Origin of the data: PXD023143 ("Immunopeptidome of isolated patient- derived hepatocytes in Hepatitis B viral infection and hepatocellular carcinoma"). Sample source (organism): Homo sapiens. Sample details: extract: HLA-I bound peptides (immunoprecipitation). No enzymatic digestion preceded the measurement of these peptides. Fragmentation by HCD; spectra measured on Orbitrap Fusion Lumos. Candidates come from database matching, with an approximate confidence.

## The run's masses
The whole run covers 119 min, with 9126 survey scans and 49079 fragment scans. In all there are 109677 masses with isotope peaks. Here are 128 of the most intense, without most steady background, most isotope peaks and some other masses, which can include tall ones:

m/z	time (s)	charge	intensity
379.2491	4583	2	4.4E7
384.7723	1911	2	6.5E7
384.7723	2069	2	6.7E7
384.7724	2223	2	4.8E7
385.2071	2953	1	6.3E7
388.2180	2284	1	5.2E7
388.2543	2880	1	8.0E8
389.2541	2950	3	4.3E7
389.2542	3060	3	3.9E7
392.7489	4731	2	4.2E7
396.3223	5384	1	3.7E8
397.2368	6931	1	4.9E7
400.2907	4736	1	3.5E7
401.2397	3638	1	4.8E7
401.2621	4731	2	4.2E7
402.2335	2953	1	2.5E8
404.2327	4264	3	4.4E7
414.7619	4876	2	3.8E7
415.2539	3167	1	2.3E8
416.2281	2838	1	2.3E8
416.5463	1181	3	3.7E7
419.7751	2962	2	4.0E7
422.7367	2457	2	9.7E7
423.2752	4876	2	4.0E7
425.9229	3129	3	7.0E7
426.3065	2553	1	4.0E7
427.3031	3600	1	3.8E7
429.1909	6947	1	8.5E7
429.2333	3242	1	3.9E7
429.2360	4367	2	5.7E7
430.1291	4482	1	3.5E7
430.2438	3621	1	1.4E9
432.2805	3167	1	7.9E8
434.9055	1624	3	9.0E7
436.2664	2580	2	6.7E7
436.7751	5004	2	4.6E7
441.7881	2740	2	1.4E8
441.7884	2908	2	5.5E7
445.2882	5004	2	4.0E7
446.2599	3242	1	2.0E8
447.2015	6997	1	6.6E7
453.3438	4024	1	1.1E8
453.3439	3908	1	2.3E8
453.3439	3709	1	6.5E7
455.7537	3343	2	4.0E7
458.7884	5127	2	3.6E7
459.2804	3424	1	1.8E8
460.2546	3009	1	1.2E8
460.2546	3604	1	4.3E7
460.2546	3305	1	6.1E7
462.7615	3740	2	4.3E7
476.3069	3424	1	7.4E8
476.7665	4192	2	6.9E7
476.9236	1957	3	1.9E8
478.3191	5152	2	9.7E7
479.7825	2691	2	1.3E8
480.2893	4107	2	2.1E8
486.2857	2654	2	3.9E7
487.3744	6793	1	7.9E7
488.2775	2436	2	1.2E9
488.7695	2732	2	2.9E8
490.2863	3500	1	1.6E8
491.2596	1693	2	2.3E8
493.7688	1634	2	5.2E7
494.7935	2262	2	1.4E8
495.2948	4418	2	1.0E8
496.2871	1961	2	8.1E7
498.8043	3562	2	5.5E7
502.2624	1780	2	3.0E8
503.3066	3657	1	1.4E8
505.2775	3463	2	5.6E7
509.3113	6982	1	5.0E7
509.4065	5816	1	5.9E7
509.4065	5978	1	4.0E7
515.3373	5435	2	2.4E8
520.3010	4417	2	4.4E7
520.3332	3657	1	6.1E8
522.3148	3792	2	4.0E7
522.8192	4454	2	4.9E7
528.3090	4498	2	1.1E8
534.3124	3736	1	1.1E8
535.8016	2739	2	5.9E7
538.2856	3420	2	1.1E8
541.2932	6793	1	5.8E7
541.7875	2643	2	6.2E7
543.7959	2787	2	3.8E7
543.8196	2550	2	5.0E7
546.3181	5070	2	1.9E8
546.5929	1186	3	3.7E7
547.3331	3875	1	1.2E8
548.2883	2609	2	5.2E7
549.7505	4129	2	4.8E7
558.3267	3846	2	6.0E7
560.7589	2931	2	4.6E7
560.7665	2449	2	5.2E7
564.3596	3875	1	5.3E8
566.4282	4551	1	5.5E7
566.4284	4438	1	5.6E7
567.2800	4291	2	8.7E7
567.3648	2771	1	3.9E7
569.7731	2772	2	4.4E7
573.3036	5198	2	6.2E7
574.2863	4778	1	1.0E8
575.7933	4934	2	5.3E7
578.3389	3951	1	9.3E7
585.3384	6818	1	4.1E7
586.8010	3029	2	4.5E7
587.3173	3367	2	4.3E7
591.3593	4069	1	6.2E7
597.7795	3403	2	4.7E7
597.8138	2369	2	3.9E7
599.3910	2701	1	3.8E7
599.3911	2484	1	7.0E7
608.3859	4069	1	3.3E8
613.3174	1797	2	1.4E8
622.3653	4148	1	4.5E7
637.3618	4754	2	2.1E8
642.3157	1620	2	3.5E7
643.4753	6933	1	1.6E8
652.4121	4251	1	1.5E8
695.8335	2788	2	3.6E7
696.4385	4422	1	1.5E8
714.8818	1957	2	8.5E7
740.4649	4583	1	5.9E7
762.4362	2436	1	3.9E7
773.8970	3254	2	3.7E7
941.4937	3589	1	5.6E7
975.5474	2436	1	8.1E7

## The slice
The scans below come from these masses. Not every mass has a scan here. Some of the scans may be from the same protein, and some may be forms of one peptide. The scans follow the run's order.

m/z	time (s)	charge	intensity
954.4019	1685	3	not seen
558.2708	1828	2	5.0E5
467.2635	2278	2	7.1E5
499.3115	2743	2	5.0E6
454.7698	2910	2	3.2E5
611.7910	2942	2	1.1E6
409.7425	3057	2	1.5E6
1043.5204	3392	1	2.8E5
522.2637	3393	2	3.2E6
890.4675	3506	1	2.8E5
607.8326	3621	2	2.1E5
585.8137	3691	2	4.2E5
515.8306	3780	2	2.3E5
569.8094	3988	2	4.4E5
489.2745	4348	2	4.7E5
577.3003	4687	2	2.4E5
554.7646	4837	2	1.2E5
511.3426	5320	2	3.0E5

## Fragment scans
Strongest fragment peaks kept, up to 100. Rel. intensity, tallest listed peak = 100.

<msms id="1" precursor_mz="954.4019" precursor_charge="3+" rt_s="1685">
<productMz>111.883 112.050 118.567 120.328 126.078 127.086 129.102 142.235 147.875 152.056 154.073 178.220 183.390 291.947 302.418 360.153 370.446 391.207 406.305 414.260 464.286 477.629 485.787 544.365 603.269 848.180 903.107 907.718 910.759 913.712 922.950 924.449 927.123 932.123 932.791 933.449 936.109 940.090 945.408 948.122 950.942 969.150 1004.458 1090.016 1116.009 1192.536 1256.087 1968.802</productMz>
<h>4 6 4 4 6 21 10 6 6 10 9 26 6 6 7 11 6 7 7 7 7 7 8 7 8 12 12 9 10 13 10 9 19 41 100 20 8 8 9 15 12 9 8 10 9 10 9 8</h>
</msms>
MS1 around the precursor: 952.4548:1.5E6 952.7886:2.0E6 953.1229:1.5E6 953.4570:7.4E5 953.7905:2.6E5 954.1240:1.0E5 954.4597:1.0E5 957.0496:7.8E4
Proposed sequence: none found

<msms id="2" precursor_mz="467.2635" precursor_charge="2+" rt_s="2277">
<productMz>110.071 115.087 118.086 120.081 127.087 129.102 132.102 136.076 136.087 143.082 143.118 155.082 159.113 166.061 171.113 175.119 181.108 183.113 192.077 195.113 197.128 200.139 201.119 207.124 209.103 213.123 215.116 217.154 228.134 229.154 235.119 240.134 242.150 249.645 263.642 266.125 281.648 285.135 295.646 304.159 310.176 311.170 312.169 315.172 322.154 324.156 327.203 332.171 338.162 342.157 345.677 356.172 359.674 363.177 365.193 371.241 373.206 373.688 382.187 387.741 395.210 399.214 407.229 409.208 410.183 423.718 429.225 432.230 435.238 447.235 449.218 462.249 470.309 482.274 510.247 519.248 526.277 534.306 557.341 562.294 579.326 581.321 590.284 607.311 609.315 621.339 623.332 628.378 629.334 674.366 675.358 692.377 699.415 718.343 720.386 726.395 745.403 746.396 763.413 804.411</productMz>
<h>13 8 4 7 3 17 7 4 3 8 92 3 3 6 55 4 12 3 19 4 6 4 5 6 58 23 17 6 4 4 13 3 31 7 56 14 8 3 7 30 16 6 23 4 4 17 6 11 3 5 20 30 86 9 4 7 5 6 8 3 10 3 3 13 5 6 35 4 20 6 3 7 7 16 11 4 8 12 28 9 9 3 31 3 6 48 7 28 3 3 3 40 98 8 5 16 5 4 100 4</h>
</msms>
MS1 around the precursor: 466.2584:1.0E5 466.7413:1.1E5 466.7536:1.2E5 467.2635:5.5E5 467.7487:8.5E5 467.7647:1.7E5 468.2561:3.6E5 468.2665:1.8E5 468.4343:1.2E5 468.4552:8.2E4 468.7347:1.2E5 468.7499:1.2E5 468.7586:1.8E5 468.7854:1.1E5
Proposed sequence: AVAASVIM[+15.9949]R
Est. probability: 99%
Source protein: Butyrophilin subfamily 3 member A3 (BTN3A3, O00478) (or a close relative)
Annotated peaks: {"143.118": "a2", "171.113": "b2", "175.119": "y1", "242.150": "b3", "311.170": "y5^2", "322.154": "y2", "371.241": "y3-64", "373.206": "y7-18^2", "435.238": "y3", "470.309": "y4-64", "534.306": "y4", "557.341": "y5-64", "621.339": "y5", "628.378": "y6-64", "674.366": "y6-18", "692.377": "y6", "699.415": "y7-64", "745.403": "y7-18", "763.413": "y7"}

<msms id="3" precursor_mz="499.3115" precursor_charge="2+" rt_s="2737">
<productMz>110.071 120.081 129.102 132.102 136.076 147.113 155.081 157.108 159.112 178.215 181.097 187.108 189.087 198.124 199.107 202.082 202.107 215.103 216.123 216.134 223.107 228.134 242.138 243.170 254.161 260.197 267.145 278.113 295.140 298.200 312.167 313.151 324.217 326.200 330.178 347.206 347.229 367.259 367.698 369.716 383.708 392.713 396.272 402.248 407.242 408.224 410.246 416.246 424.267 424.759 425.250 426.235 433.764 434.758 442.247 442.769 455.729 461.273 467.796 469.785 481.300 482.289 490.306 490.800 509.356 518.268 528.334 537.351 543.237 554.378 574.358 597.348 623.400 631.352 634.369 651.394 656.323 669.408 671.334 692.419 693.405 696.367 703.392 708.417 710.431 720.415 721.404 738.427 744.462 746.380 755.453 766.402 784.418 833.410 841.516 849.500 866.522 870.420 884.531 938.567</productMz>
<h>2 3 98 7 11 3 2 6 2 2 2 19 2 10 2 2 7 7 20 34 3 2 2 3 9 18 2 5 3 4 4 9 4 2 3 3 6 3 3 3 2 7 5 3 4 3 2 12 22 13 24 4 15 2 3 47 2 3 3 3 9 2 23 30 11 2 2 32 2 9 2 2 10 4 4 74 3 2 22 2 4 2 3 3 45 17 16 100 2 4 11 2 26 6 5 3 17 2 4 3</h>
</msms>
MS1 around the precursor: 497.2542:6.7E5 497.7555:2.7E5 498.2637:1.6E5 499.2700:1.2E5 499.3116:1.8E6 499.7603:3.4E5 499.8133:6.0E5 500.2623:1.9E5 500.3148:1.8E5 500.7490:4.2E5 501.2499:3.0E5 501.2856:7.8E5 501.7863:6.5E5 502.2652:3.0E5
Proposed sequence: RPGLLNSKL
Est. probability: 99%
Source protein: Lon protease homolog 2, peroxisomal (LONP2, Q86WA8)
Annotated peaks: {"132.102": "y1", "155.081": "int(PG)", "198.124": "int(SK-18)", "202.082": "int(NS)", "216.134": "int(SK)", "228.134": "int(LN)", "243.170": "y2-17", "254.161": "b2", "260.197": "y2", "312.167": "int(NSK-18)", "326.200": "b6^2", "330.178": "int(NSK)", "347.229": "y3", "369.716": "b7^2", "396.272": "a4", "407.242": "b4-17", "424.267": "b4", "424.759": "b8-18^2", "425.250": "b8-17^2", "433.764": "b8^2", "461.273": "y4", "490.306": "parent-18^2", "490.800": "parent-17^2", "509.356": "a5", "537.351": "b5", "574.358": "y5", "623.400": "a6", "634.369": "b6-17", "651.394": "b6", "710.431": "a7", "720.415": "b7-18", "721.404": "b7-17", "738.427": "b7", "744.462": "y7", "841.516": "y8", "849.500": "b8-17", "866.522": "b8"}

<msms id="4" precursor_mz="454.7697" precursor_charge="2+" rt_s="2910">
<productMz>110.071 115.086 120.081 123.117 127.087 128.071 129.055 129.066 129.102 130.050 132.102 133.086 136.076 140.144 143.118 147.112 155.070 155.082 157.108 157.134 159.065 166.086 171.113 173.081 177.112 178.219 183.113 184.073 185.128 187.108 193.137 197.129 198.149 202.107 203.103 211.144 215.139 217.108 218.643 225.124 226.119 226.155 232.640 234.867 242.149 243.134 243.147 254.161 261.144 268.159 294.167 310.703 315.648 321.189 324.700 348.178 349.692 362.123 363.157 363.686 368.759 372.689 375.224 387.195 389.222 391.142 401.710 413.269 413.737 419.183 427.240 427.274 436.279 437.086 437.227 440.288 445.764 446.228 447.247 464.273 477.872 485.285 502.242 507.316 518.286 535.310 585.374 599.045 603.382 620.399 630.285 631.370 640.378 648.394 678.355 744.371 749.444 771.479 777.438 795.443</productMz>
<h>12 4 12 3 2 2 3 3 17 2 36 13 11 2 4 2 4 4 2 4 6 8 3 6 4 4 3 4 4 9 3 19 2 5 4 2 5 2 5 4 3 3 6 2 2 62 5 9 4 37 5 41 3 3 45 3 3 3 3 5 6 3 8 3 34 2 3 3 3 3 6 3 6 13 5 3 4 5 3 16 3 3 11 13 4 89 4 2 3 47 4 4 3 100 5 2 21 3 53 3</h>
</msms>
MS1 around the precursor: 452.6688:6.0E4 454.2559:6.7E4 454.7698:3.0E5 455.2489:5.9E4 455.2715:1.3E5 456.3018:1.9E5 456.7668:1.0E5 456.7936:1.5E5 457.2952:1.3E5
Proposed sequence: HRAVALEL
Est. probability: 85%
Source protein: Meiotic recombination protein REC8 homolog (REC8, O95072)
Annotated peaks: {"110.071": "H immonium", "132.102": "y1", "143.118": "int(AV-28)", "157.134": "int(AL-28)", "171.113": "int(AV)", "185.128": "int(AL)", "232.640": "b4^2", "242.149": "int(AVA)", "243.134": "y2-18", "261.144": "y2", "268.159": "b5^2", "294.167": "b2", "324.700": "b6^2", "348.178": "b3-17", "389.222": "b7^2", "436.279": "a4", "445.764": "parent-18^2", "447.247": "b4-17", "464.273": "b4", "507.316": "a5", "518.286": "b5-17", "535.310": "b5", "620.399": "a6", "631.370": "b6-17", "648.394": "b6", "749.444": "a7", "771.479": "y7", "777.438": "b7"}

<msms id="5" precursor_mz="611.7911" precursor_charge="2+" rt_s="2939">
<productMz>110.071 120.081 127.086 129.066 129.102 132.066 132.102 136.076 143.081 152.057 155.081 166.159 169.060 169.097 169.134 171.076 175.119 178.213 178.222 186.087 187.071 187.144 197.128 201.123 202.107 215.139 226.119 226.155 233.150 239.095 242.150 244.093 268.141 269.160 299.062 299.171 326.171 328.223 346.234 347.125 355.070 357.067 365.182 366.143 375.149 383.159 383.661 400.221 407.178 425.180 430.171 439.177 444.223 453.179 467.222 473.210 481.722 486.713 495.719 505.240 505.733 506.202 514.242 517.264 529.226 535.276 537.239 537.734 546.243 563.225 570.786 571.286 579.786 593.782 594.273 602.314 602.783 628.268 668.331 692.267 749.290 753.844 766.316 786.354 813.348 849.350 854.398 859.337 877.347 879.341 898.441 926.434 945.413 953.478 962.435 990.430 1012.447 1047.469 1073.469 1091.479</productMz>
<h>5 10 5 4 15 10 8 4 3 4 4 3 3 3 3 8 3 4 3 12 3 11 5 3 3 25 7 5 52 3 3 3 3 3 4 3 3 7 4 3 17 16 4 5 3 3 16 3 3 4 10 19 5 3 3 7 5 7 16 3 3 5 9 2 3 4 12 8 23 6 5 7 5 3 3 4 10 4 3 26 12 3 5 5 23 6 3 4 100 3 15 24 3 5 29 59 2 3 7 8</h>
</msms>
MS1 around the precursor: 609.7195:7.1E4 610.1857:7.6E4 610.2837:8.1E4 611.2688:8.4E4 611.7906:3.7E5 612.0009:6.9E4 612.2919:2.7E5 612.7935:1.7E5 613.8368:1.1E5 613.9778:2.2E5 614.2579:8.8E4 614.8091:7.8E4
Proposed sequence: SRM[+15.9949]DGEGQLTL
Est. probability: 99%
Source protein: Lon protease homolog 2, peroxisomal (LONP2, Q86WA8)
Annotated peaks: {"132.102": "y1", "169.060": "int(GE-18)", "186.087": "int(GQ)", "187.071": "int(GE)", "215.139": "y2-18", "233.150": "y2", "242.150": "int(QL)", "244.093": "int(GEG)", "299.171": "int(GQL)", "328.223": "y3-18", "346.234": "y3", "366.143": "b7-18^2", "375.149": "b7^2", "400.221": "int(GQLT)", "430.171": "b8-18^2", "439.177": "b8^2", "486.713": "b9-18^2", "495.719": "b9^2", "506.202": "b4", "537.239": "b10-18^2", "537.734": "b10-17^2", "546.243": "b10^2", "563.225": "b5", "602.783": "parent-18^2", "628.268": "b6-64", "692.267": "b6", "749.290": "b7", "813.348": "b8-64", "849.350": "a8", "859.337": "b8-18", "877.347": "b8", "926.434": "b9-64", "962.435": "a9", "990.430": "b9", "1073.469": "b10-18", "1091.479": "b10"}

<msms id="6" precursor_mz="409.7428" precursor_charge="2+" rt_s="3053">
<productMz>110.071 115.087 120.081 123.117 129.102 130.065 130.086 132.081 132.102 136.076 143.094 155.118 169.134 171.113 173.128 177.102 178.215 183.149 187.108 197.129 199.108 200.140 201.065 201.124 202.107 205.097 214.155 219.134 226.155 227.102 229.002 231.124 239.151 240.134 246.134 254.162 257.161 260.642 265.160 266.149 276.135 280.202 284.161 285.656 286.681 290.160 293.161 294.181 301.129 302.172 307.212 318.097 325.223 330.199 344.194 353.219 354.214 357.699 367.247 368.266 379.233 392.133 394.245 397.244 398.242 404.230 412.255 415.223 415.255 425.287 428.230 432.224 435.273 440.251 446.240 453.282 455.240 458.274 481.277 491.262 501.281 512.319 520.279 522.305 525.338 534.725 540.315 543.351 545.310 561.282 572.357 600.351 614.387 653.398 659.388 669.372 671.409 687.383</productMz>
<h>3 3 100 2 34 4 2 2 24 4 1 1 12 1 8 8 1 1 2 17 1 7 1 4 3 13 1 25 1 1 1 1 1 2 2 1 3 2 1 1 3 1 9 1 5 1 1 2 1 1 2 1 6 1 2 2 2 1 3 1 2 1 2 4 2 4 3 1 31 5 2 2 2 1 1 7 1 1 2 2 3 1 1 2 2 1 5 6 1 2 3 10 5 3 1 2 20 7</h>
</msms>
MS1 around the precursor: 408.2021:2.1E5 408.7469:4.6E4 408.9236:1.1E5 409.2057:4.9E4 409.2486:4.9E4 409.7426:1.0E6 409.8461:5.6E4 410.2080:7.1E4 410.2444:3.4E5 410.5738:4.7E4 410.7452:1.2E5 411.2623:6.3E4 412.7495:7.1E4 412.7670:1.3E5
Proposed sequence: FGAKPVSL
Est. probability: 99%
Source protein: Alpha-2-antiplasmin (SERPINF2, P08697)
Annotated peaks: {"120.081": "F immonium", "132.102": "y1", "169.134": "int(PV-28)", "177.102": "a2", "187.108": "int(VS)", "197.129": "int(PV)", "200.140": "int(AK)", "201.124": "y2-18", "205.097": "b2", "219.134": "y2", "226.155": "int(KP)", "257.161": "int(GAK)", "266.149": "int(PVS-18)", "276.135": "b3", "284.161": "int(PVS)", "325.223": "int(KPV)", "344.194": "b7^2", "354.214": "int(GAKP)", "397.244": "y4-18", "404.230": "b4", "412.255": "int(KPVS)", "415.255": "y4", "501.281": "b5", "525.338": "y5-18", "543.351": "y5", "572.357": "a6", "600.351": "b6", "614.387": "y6", "653.398": "y7-18", "659.388": "a7", "669.372": "b7-18", "671.409": "y7", "687.383": "b7"}

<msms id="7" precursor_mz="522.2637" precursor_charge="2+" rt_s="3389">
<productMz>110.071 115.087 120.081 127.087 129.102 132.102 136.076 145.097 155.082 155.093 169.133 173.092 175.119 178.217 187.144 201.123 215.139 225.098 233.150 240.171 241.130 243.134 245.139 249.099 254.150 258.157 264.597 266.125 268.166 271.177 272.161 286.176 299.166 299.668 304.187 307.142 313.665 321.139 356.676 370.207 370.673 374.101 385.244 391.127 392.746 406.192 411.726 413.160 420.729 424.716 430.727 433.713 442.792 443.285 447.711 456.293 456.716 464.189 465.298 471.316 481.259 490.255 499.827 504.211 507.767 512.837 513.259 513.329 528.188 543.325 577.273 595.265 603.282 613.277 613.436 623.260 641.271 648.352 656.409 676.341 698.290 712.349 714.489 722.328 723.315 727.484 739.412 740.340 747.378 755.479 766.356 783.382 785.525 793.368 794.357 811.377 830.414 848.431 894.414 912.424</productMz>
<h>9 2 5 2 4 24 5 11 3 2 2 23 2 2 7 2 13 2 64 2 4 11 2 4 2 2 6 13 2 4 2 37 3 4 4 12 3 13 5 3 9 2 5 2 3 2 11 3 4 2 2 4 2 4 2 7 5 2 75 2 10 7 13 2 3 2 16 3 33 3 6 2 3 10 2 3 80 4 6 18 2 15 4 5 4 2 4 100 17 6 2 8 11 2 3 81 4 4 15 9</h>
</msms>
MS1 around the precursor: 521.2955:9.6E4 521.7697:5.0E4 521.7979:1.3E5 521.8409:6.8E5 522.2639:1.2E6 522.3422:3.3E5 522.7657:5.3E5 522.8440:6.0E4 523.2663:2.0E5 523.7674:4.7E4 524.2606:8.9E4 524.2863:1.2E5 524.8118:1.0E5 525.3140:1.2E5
Proposed sequence: HQM[+15.9949]DLVATL
Est. probability: 99%
Source protein: Alpha-2-antiplasmin (SERPINF2, P08697)
Annotated peaks: {"110.071": "H immonium", "132.102": "y1", "145.097": "int(AT-28)", "155.082": "int(AT-18)", "173.092": "int(AT)", "215.139": "y2-18", "233.150": "y2", "249.099": "b2-17", "254.150": "int(VAT-18)", "264.597": "b4^2", "266.125": "b2", "272.161": "int(VAT)", "286.176": "y3-18", "304.187": "y3", "321.139": "b5^2", "370.673": "b6^2", "385.244": "y4-18", "391.127": "int(QM[+15.9949]D)", "406.192": "b7^2", "413.160": "b3", "447.711": "b8-18^2", "456.716": "b8^2", "464.189": "b4-64", "504.211": "int(QM[+15.9949]DL)", "513.259": "parent-18^2", "528.188": "b4", "577.273": "b5-64", "613.277": "a5", "623.260": "b5-18", "641.271": "b5", "676.341": "b6-64", "712.349": "a6", "722.328": "b6-18", "723.315": "b6-17", "740.340": "b6", "747.378": "b7-64", "783.382": "a7", "793.368": "b7-18", "794.357": "b7-17", "811.377": "b7", "848.431": "b8-64", "894.414": "b8-18", "912.424": "b8"}

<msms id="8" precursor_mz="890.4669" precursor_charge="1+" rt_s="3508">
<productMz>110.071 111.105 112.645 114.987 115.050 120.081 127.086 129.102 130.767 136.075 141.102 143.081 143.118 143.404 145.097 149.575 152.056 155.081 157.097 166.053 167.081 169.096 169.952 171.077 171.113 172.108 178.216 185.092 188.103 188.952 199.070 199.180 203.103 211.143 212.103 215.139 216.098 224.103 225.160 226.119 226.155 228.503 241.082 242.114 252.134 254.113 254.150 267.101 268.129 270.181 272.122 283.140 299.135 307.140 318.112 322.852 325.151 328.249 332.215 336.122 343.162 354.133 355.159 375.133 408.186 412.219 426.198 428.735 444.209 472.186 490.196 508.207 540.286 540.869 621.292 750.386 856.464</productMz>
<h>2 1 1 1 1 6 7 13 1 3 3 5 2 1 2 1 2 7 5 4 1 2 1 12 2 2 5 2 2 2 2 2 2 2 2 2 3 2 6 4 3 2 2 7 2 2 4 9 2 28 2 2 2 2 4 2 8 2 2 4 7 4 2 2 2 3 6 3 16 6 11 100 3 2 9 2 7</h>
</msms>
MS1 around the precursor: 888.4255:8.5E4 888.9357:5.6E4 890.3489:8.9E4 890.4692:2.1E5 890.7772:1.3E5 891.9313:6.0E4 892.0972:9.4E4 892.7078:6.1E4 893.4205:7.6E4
Proposed sequence: GVLLPGSTM[+15.9949]
Est. probability: 99%
Source protein: Lon protease homolog 2, peroxisomal (LONP2, Q86WA8)
Annotated peaks: {"127.086": "int(PG-28)", "129.102": "a2", "155.081": "int(PG)", "157.097": "b2", "166.053": "y1", "203.103": "y2-64", "211.143": "int(LP)", "224.103": "int(PGS-18)", "242.114": "int(PGS)", "267.101": "y2", "270.181": "b3", "336.122": "y3-18", "343.162": "int(PGST)", "354.133": "y3", "444.209": "y5-64", "490.196": "y5-18", "508.207": "y5", "621.292": "y6"}

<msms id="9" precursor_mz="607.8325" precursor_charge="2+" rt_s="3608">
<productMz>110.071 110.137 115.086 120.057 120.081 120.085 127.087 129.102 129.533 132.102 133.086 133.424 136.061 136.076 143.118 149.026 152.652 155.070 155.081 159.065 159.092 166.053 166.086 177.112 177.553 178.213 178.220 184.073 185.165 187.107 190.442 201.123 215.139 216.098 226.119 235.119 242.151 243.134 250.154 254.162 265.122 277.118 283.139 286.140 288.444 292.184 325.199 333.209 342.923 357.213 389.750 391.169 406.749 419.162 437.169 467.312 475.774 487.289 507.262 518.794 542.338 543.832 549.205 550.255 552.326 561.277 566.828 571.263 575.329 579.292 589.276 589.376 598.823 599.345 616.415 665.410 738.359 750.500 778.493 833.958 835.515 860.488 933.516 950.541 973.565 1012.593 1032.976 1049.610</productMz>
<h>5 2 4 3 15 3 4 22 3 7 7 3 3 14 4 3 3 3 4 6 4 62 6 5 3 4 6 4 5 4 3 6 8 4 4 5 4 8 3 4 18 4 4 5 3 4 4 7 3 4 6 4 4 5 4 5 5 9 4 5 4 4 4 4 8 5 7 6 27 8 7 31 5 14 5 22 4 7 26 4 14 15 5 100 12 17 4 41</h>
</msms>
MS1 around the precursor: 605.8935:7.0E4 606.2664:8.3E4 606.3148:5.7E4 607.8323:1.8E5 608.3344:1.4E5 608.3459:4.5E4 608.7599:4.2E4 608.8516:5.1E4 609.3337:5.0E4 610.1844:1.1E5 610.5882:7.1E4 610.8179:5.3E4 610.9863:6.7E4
Proposed sequence: RPAVQLLGDVM[+15.9949]
Est. probability: 99%
Source protein: L-amino-acid oxidase (IL4I1, Q96RQ9)
Annotated peaks: {"166.053": "y1", "201.123": "y2-64", "242.151": "int(QL)", "254.162": "b2", "265.122": "y2", "286.140": "int(LGD)", "325.199": "b3", "333.209": "b6^2", "389.750": "b7^2", "419.162": "y4-18", "437.169": "y4", "475.774": "b9^2", "550.255": "y5", "552.326": "b5", "598.823": "parent-18^2", "665.410": "b6", "750.500": "a7", "778.493": "b7", "835.515": "b8", "933.516": "b9-17", "950.541": "b9", "1049.610": "b10"}

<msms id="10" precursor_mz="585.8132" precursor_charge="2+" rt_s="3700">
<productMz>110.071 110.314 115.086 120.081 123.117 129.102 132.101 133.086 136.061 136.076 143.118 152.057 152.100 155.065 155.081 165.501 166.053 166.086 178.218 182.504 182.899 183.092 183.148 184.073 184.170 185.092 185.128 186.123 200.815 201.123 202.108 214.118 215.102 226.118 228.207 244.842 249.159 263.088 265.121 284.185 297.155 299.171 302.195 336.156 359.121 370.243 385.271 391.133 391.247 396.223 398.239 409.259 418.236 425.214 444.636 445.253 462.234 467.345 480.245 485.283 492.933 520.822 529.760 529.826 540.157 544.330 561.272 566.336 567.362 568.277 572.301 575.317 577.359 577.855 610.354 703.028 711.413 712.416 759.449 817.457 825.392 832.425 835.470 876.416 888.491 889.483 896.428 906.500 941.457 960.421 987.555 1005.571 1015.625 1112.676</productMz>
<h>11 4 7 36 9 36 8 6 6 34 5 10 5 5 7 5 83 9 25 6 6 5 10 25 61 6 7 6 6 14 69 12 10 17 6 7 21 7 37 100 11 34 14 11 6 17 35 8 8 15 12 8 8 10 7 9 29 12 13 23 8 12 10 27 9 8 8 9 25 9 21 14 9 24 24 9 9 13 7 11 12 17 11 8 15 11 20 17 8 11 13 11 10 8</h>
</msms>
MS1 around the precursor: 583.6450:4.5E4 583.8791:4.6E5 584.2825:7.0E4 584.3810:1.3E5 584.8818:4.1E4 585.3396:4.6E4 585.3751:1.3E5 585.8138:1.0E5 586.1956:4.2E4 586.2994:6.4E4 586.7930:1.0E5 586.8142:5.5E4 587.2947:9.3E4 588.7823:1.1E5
Proposed sequence: QPLGTLPQAVM[+15.9949]
Est. probability: 99%
Source protein: Poly(U)-binding-splicing factor PUF60 (PUF60, Q9UHX1)
Annotated peaks: {"166.053": "y1", "201.123": "y2-64", "226.118": "b2", "265.121": "y2", "297.155": "int(PQA)", "299.171": "int(QAV)", "336.156": "y3", "396.223": "b4", "480.245": "b5-17", "561.272": "y5", "610.354": "b6", "817.457": "b8-18", "832.425": "y8", "835.470": "b8", "888.491": "b9-18", "889.483": "b9-17", "906.500": "b9", "987.555": "b10-18", "1005.571": "b10"}

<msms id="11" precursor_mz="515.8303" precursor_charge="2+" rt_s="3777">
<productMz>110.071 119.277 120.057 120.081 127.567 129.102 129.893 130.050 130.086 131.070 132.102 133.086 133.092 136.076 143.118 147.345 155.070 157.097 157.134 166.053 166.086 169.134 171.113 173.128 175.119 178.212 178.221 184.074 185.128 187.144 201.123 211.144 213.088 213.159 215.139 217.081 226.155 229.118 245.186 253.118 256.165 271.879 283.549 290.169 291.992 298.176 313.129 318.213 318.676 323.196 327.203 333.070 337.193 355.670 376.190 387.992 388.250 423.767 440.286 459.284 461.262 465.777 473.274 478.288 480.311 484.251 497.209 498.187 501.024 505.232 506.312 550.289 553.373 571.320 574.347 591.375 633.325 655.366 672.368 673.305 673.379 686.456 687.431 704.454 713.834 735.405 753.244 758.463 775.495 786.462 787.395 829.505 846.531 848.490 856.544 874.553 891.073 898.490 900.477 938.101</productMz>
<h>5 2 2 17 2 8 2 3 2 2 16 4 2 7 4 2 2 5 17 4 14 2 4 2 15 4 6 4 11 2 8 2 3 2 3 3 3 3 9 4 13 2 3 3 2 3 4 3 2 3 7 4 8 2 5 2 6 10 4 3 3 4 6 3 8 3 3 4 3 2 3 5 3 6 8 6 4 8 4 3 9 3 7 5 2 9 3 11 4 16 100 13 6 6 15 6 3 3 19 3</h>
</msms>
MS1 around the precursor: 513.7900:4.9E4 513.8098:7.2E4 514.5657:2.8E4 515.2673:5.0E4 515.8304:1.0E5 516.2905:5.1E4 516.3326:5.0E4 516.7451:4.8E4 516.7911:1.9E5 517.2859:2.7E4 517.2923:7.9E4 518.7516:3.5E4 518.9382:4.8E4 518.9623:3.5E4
Proposed sequence: ALAALIFRR
Est. probability: 99%
Source protein: Ubiquitin-conjugating enzyme E2 J1 (UBE2J1, Q9Y385)
Annotated peaks: {"120.081": "F immonium", "157.134": "a2", "175.119": "y1", "185.128": "b2", "256.165": "b3", "327.203": "b4", "388.250": "y6^2", "423.767": "y7^2", "440.286": "b5", "461.262": "y3-17", "478.288": "y3", "480.311": "y8^2", "553.373": "b6", "574.347": "y4-17", "591.375": "y4", "687.431": "y5-17", "704.454": "y5", "758.463": "y6-17", "775.495": "y6", "829.505": "y7-17", "846.531": "y7", "856.544": "b8"}

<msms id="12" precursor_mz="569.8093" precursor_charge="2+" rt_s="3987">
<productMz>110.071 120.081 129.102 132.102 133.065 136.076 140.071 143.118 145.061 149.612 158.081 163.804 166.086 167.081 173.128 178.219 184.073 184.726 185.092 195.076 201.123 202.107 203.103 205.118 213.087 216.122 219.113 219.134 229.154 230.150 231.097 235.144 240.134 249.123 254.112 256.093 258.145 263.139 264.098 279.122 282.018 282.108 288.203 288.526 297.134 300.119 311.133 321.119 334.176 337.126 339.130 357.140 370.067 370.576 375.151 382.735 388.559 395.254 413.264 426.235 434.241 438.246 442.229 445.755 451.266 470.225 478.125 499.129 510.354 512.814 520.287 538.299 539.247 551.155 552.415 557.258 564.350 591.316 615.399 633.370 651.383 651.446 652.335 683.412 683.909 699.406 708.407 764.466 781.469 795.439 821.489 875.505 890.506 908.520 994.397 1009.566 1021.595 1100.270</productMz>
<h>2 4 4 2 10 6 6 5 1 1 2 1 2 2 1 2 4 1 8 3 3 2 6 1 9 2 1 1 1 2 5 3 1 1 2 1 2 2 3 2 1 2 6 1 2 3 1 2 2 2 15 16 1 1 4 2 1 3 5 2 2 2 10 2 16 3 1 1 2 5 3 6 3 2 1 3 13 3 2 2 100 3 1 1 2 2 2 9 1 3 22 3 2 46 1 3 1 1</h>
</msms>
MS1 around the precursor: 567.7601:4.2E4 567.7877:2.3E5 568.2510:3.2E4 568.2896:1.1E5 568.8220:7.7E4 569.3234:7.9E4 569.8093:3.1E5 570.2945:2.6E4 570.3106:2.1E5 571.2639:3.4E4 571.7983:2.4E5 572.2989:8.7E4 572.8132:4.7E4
Proposed sequence: ETSGISIYRL
Est. probability: 99%
Source protein: Phosphatidylcholine transfer protein (PCTP, Q9UKL6)
Annotated peaks: {"132.102": "y1", "136.076": "Y immonium", "145.061": "int(SG)", "173.128": "int(IS-28)", "201.123": "int(IS)", "203.103": "a2", "213.087": "b2-18", "231.097": "b2", "240.134": "int(SGI-18)", "258.145": "int(SGI)", "288.203": "y2", "300.119": "b3-18", "357.140": "b4-18", "375.151": "b4", "382.735": "y6^2", "434.241": "y3-17", "445.755": "y8-18^2", "451.266": "y3", "470.225": "b5-18", "520.287": "int(SIYR)", "557.258": "b6-18", "564.350": "y4", "633.370": "y5-18", "651.383": "y5", "764.466": "y6", "821.489": "y7", "890.506": "y8-18", "908.520": "y8", "1009.566": "y9"}

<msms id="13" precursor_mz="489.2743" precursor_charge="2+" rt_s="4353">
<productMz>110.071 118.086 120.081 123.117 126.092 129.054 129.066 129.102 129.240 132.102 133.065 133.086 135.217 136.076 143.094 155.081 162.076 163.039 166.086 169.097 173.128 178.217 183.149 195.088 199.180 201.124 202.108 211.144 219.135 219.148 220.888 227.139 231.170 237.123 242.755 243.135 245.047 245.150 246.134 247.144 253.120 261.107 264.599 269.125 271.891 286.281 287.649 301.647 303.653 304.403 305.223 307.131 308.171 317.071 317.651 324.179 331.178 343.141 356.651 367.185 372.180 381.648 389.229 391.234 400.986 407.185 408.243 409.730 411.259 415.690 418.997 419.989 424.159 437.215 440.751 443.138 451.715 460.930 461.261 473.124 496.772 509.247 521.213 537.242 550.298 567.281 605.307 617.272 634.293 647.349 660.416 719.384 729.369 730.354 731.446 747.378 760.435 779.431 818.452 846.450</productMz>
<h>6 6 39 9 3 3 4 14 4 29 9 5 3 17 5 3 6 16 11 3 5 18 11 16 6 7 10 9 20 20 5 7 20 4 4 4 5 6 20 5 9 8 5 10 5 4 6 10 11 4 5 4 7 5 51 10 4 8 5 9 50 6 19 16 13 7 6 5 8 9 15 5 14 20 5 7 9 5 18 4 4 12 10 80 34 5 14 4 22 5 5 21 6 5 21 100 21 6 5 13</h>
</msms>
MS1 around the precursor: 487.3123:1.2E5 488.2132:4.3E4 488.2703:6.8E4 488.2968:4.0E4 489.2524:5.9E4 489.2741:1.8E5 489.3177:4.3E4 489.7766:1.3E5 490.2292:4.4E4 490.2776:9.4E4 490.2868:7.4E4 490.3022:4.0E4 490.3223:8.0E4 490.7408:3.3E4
Proposed sequence: GHNDLPLVL
Est. probability: 99%
Source protein: Dipeptidase 2 (DPEP2, Q9H4A9)
Annotated peaks: {"110.071": "H immonium", "132.102": "y1", "195.088": "b2", "231.170": "y2", "269.125": "b5^2", "317.651": "b6^2", "424.159": "b4", "509.247": "a5", "537.242": "b5", "617.272": "b6-17", "634.293": "b6", "719.384": "a7", "729.369": "b7-18", "730.354": "b7-17", "747.378": "b7", "818.452": "a8", "846.450": "b8"}

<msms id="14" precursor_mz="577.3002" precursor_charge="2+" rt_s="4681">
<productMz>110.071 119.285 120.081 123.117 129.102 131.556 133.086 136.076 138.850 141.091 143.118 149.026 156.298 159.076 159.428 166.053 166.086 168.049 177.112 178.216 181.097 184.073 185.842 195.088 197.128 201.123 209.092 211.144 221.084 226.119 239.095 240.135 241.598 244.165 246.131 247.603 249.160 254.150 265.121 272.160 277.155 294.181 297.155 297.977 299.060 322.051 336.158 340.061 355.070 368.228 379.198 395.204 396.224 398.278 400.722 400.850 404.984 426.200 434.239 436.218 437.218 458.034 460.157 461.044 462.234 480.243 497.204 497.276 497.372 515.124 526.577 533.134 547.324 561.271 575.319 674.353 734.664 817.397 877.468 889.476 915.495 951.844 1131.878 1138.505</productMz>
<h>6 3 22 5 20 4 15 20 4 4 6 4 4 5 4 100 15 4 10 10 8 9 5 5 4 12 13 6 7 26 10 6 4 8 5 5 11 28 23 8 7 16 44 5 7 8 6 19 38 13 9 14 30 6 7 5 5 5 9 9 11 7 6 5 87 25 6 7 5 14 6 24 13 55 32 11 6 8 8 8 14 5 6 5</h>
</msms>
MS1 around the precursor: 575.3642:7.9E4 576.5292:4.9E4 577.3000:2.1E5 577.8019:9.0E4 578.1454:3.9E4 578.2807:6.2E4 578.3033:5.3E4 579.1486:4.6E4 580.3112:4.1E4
Compared with scan 10, this peptide measures about 17.03 Da lighter. The peaks in common include that scan's y1, y2, y3 and y5. Moved by the same mass: scan 10's b2 to 209.092, b4 to 379.198, b9 to 889.476.
Proposed sequence: [-17.0265]-QPLGTLPQAVM[+15.9949]
Est. probability: 99%
Source protein: Poly(U)-binding-splicing factor PUF60 (PUF60, Q9UHX1)
Annotated peaks: {"166.053": "y1", "181.097": "a2", "201.123": "y2-64", "209.092": "b2", "265.121": "y2", "272.160": "y3-64", "294.181": "a3", "297.155": "int(PQA)", "336.158": "y3", "379.198": "b4", "396.224": "int(PQAV)", "462.234": "b5-18", "480.243": "b5", "561.271": "y5", "575.319": "b6-18", "674.353": "y6", "889.476": "b9"}

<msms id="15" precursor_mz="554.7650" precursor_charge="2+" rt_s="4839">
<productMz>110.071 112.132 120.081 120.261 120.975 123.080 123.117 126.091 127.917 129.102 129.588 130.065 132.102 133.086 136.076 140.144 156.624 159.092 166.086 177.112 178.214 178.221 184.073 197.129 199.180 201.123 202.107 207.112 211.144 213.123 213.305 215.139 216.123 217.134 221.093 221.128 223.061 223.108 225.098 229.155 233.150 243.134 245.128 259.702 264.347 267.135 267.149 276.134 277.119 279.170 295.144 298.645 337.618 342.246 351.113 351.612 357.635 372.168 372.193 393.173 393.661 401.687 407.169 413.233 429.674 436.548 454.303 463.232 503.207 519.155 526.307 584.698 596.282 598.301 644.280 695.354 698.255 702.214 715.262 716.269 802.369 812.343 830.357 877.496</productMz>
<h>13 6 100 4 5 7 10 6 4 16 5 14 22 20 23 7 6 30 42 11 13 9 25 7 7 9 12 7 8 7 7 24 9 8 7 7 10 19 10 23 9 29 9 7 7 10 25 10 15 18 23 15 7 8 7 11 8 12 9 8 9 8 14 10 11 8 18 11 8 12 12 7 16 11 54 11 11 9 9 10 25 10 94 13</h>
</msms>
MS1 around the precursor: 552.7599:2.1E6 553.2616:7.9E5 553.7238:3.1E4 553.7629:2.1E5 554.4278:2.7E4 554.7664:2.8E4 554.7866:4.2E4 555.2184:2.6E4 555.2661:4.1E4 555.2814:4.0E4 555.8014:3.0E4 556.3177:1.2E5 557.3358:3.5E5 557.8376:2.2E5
Proposed sequence: SHFSANWIF
Est. probability: 98%
Source protein: Metal cation symporter ZIP14 (SLC39A14, Q15043)
Annotated peaks: {"110.071": "H immonium", "120.081": "F immonium", "159.092": "W immonium", "166.086": "y1", "225.098": "b2", "279.170": "y2", "372.168": "b3", "407.169": "b7-17^2", "644.280": "b6", "802.369": "a7", "812.343": "b7-18", "830.357": "b7"}

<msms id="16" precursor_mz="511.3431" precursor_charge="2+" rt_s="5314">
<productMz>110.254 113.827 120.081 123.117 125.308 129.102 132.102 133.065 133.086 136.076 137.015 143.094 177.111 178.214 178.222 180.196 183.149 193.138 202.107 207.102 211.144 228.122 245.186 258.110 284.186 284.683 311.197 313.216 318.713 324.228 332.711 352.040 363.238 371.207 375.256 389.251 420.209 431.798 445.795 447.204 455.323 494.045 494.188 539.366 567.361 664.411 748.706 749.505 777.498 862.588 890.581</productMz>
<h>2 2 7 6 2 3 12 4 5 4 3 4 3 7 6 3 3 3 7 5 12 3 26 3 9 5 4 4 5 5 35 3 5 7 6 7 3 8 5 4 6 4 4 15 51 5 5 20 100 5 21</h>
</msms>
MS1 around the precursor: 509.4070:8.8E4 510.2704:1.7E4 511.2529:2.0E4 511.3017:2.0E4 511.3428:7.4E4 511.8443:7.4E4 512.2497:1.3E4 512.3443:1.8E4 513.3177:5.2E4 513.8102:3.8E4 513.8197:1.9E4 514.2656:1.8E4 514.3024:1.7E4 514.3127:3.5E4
Proposed sequence: IPSRLPLLL
Est. probability: 55%
Other possibilities: LRSPIPLLL - 35%; SRLPLPLLL - 5%
Another sequence also explains some of the peaks.
Source protein: Lon protease homolog 2, peroxisomal (LONP2, Q86WA8), if the peptide is right
Annotated peaks for the first candidate: {"132.102": "y1", "183.149": "a2", "211.144": "b2", "245.186": "y2", "284.186": "b5^2", "324.228": "int(LPL)", "332.711": "b6^2", "389.251": "b7^2", "445.795": "b8^2", "455.323": "y4", "539.366": "a5", "567.361": "b5", "664.411": "b6", "749.505": "a7", "777.498": "b7", "862.588": "a8", "890.581": "b8"}

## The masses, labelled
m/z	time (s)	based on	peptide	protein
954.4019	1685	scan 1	unlabelled	-
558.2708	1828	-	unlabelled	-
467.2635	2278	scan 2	AVAASVIM[+15.9949]R	BTN3A3 (or a close relative)
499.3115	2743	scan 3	RPGLLNSKL	LONP2
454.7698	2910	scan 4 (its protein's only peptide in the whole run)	HRAVALEL	REC8 (rests on one peptide)
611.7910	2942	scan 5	SRM[+15.9949]DGEGQLTL	LONP2
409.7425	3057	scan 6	FGAKPVSL	SERPINF2
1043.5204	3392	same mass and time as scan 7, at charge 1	HQM[+15.9949]DLVATL	SERPINF2
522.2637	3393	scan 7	HQM[+15.9949]DLVATL	SERPINF2
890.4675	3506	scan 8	GVLLPGSTM[+15.9949]	LONP2
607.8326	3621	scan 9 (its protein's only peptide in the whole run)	RPAVQLLGDVM[+15.9949]	IL4I1 (rests on one peptide)
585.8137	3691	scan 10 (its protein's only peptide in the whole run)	QPLGTLPQAVM[+15.9949]	PUF60 (rests on one peptide)
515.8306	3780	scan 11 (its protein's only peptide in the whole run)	ALAALIFRR	UBE2J1 (rests on one peptide)
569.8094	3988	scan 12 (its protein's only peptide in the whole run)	ETSGISIYRL	PCTP (rests on one peptide)
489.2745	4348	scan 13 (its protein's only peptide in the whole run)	GHNDLPLVL	DPEP2 (rests on one peptide)
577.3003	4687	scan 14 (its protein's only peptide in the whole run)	[-17.0265]-QPLGTLPQAVM[+15.9949]	PUF60 (rests on one peptide)
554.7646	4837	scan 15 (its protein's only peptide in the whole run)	SHFSANWIF	SLC39A14 (rests on one peptide)
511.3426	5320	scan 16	IPSRLPLLL (uncertain)	LONP2, if the peptide is right

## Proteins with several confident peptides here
- Scans 3, 5 and 8: 3 peptides of Lon protease homolog 2, peroxisomal (LONP2, Q86WA8). These scans cover residues 21-29, 675-685 and 844-852 of its 852 residues. Scan 16 may belong here too.
- Scans 6 and 7: 2 peptides of Alpha-2-antiplasmin (SERPINF2, P08697). These scans cover residues 186-193 and 343-351 of its 491 residues.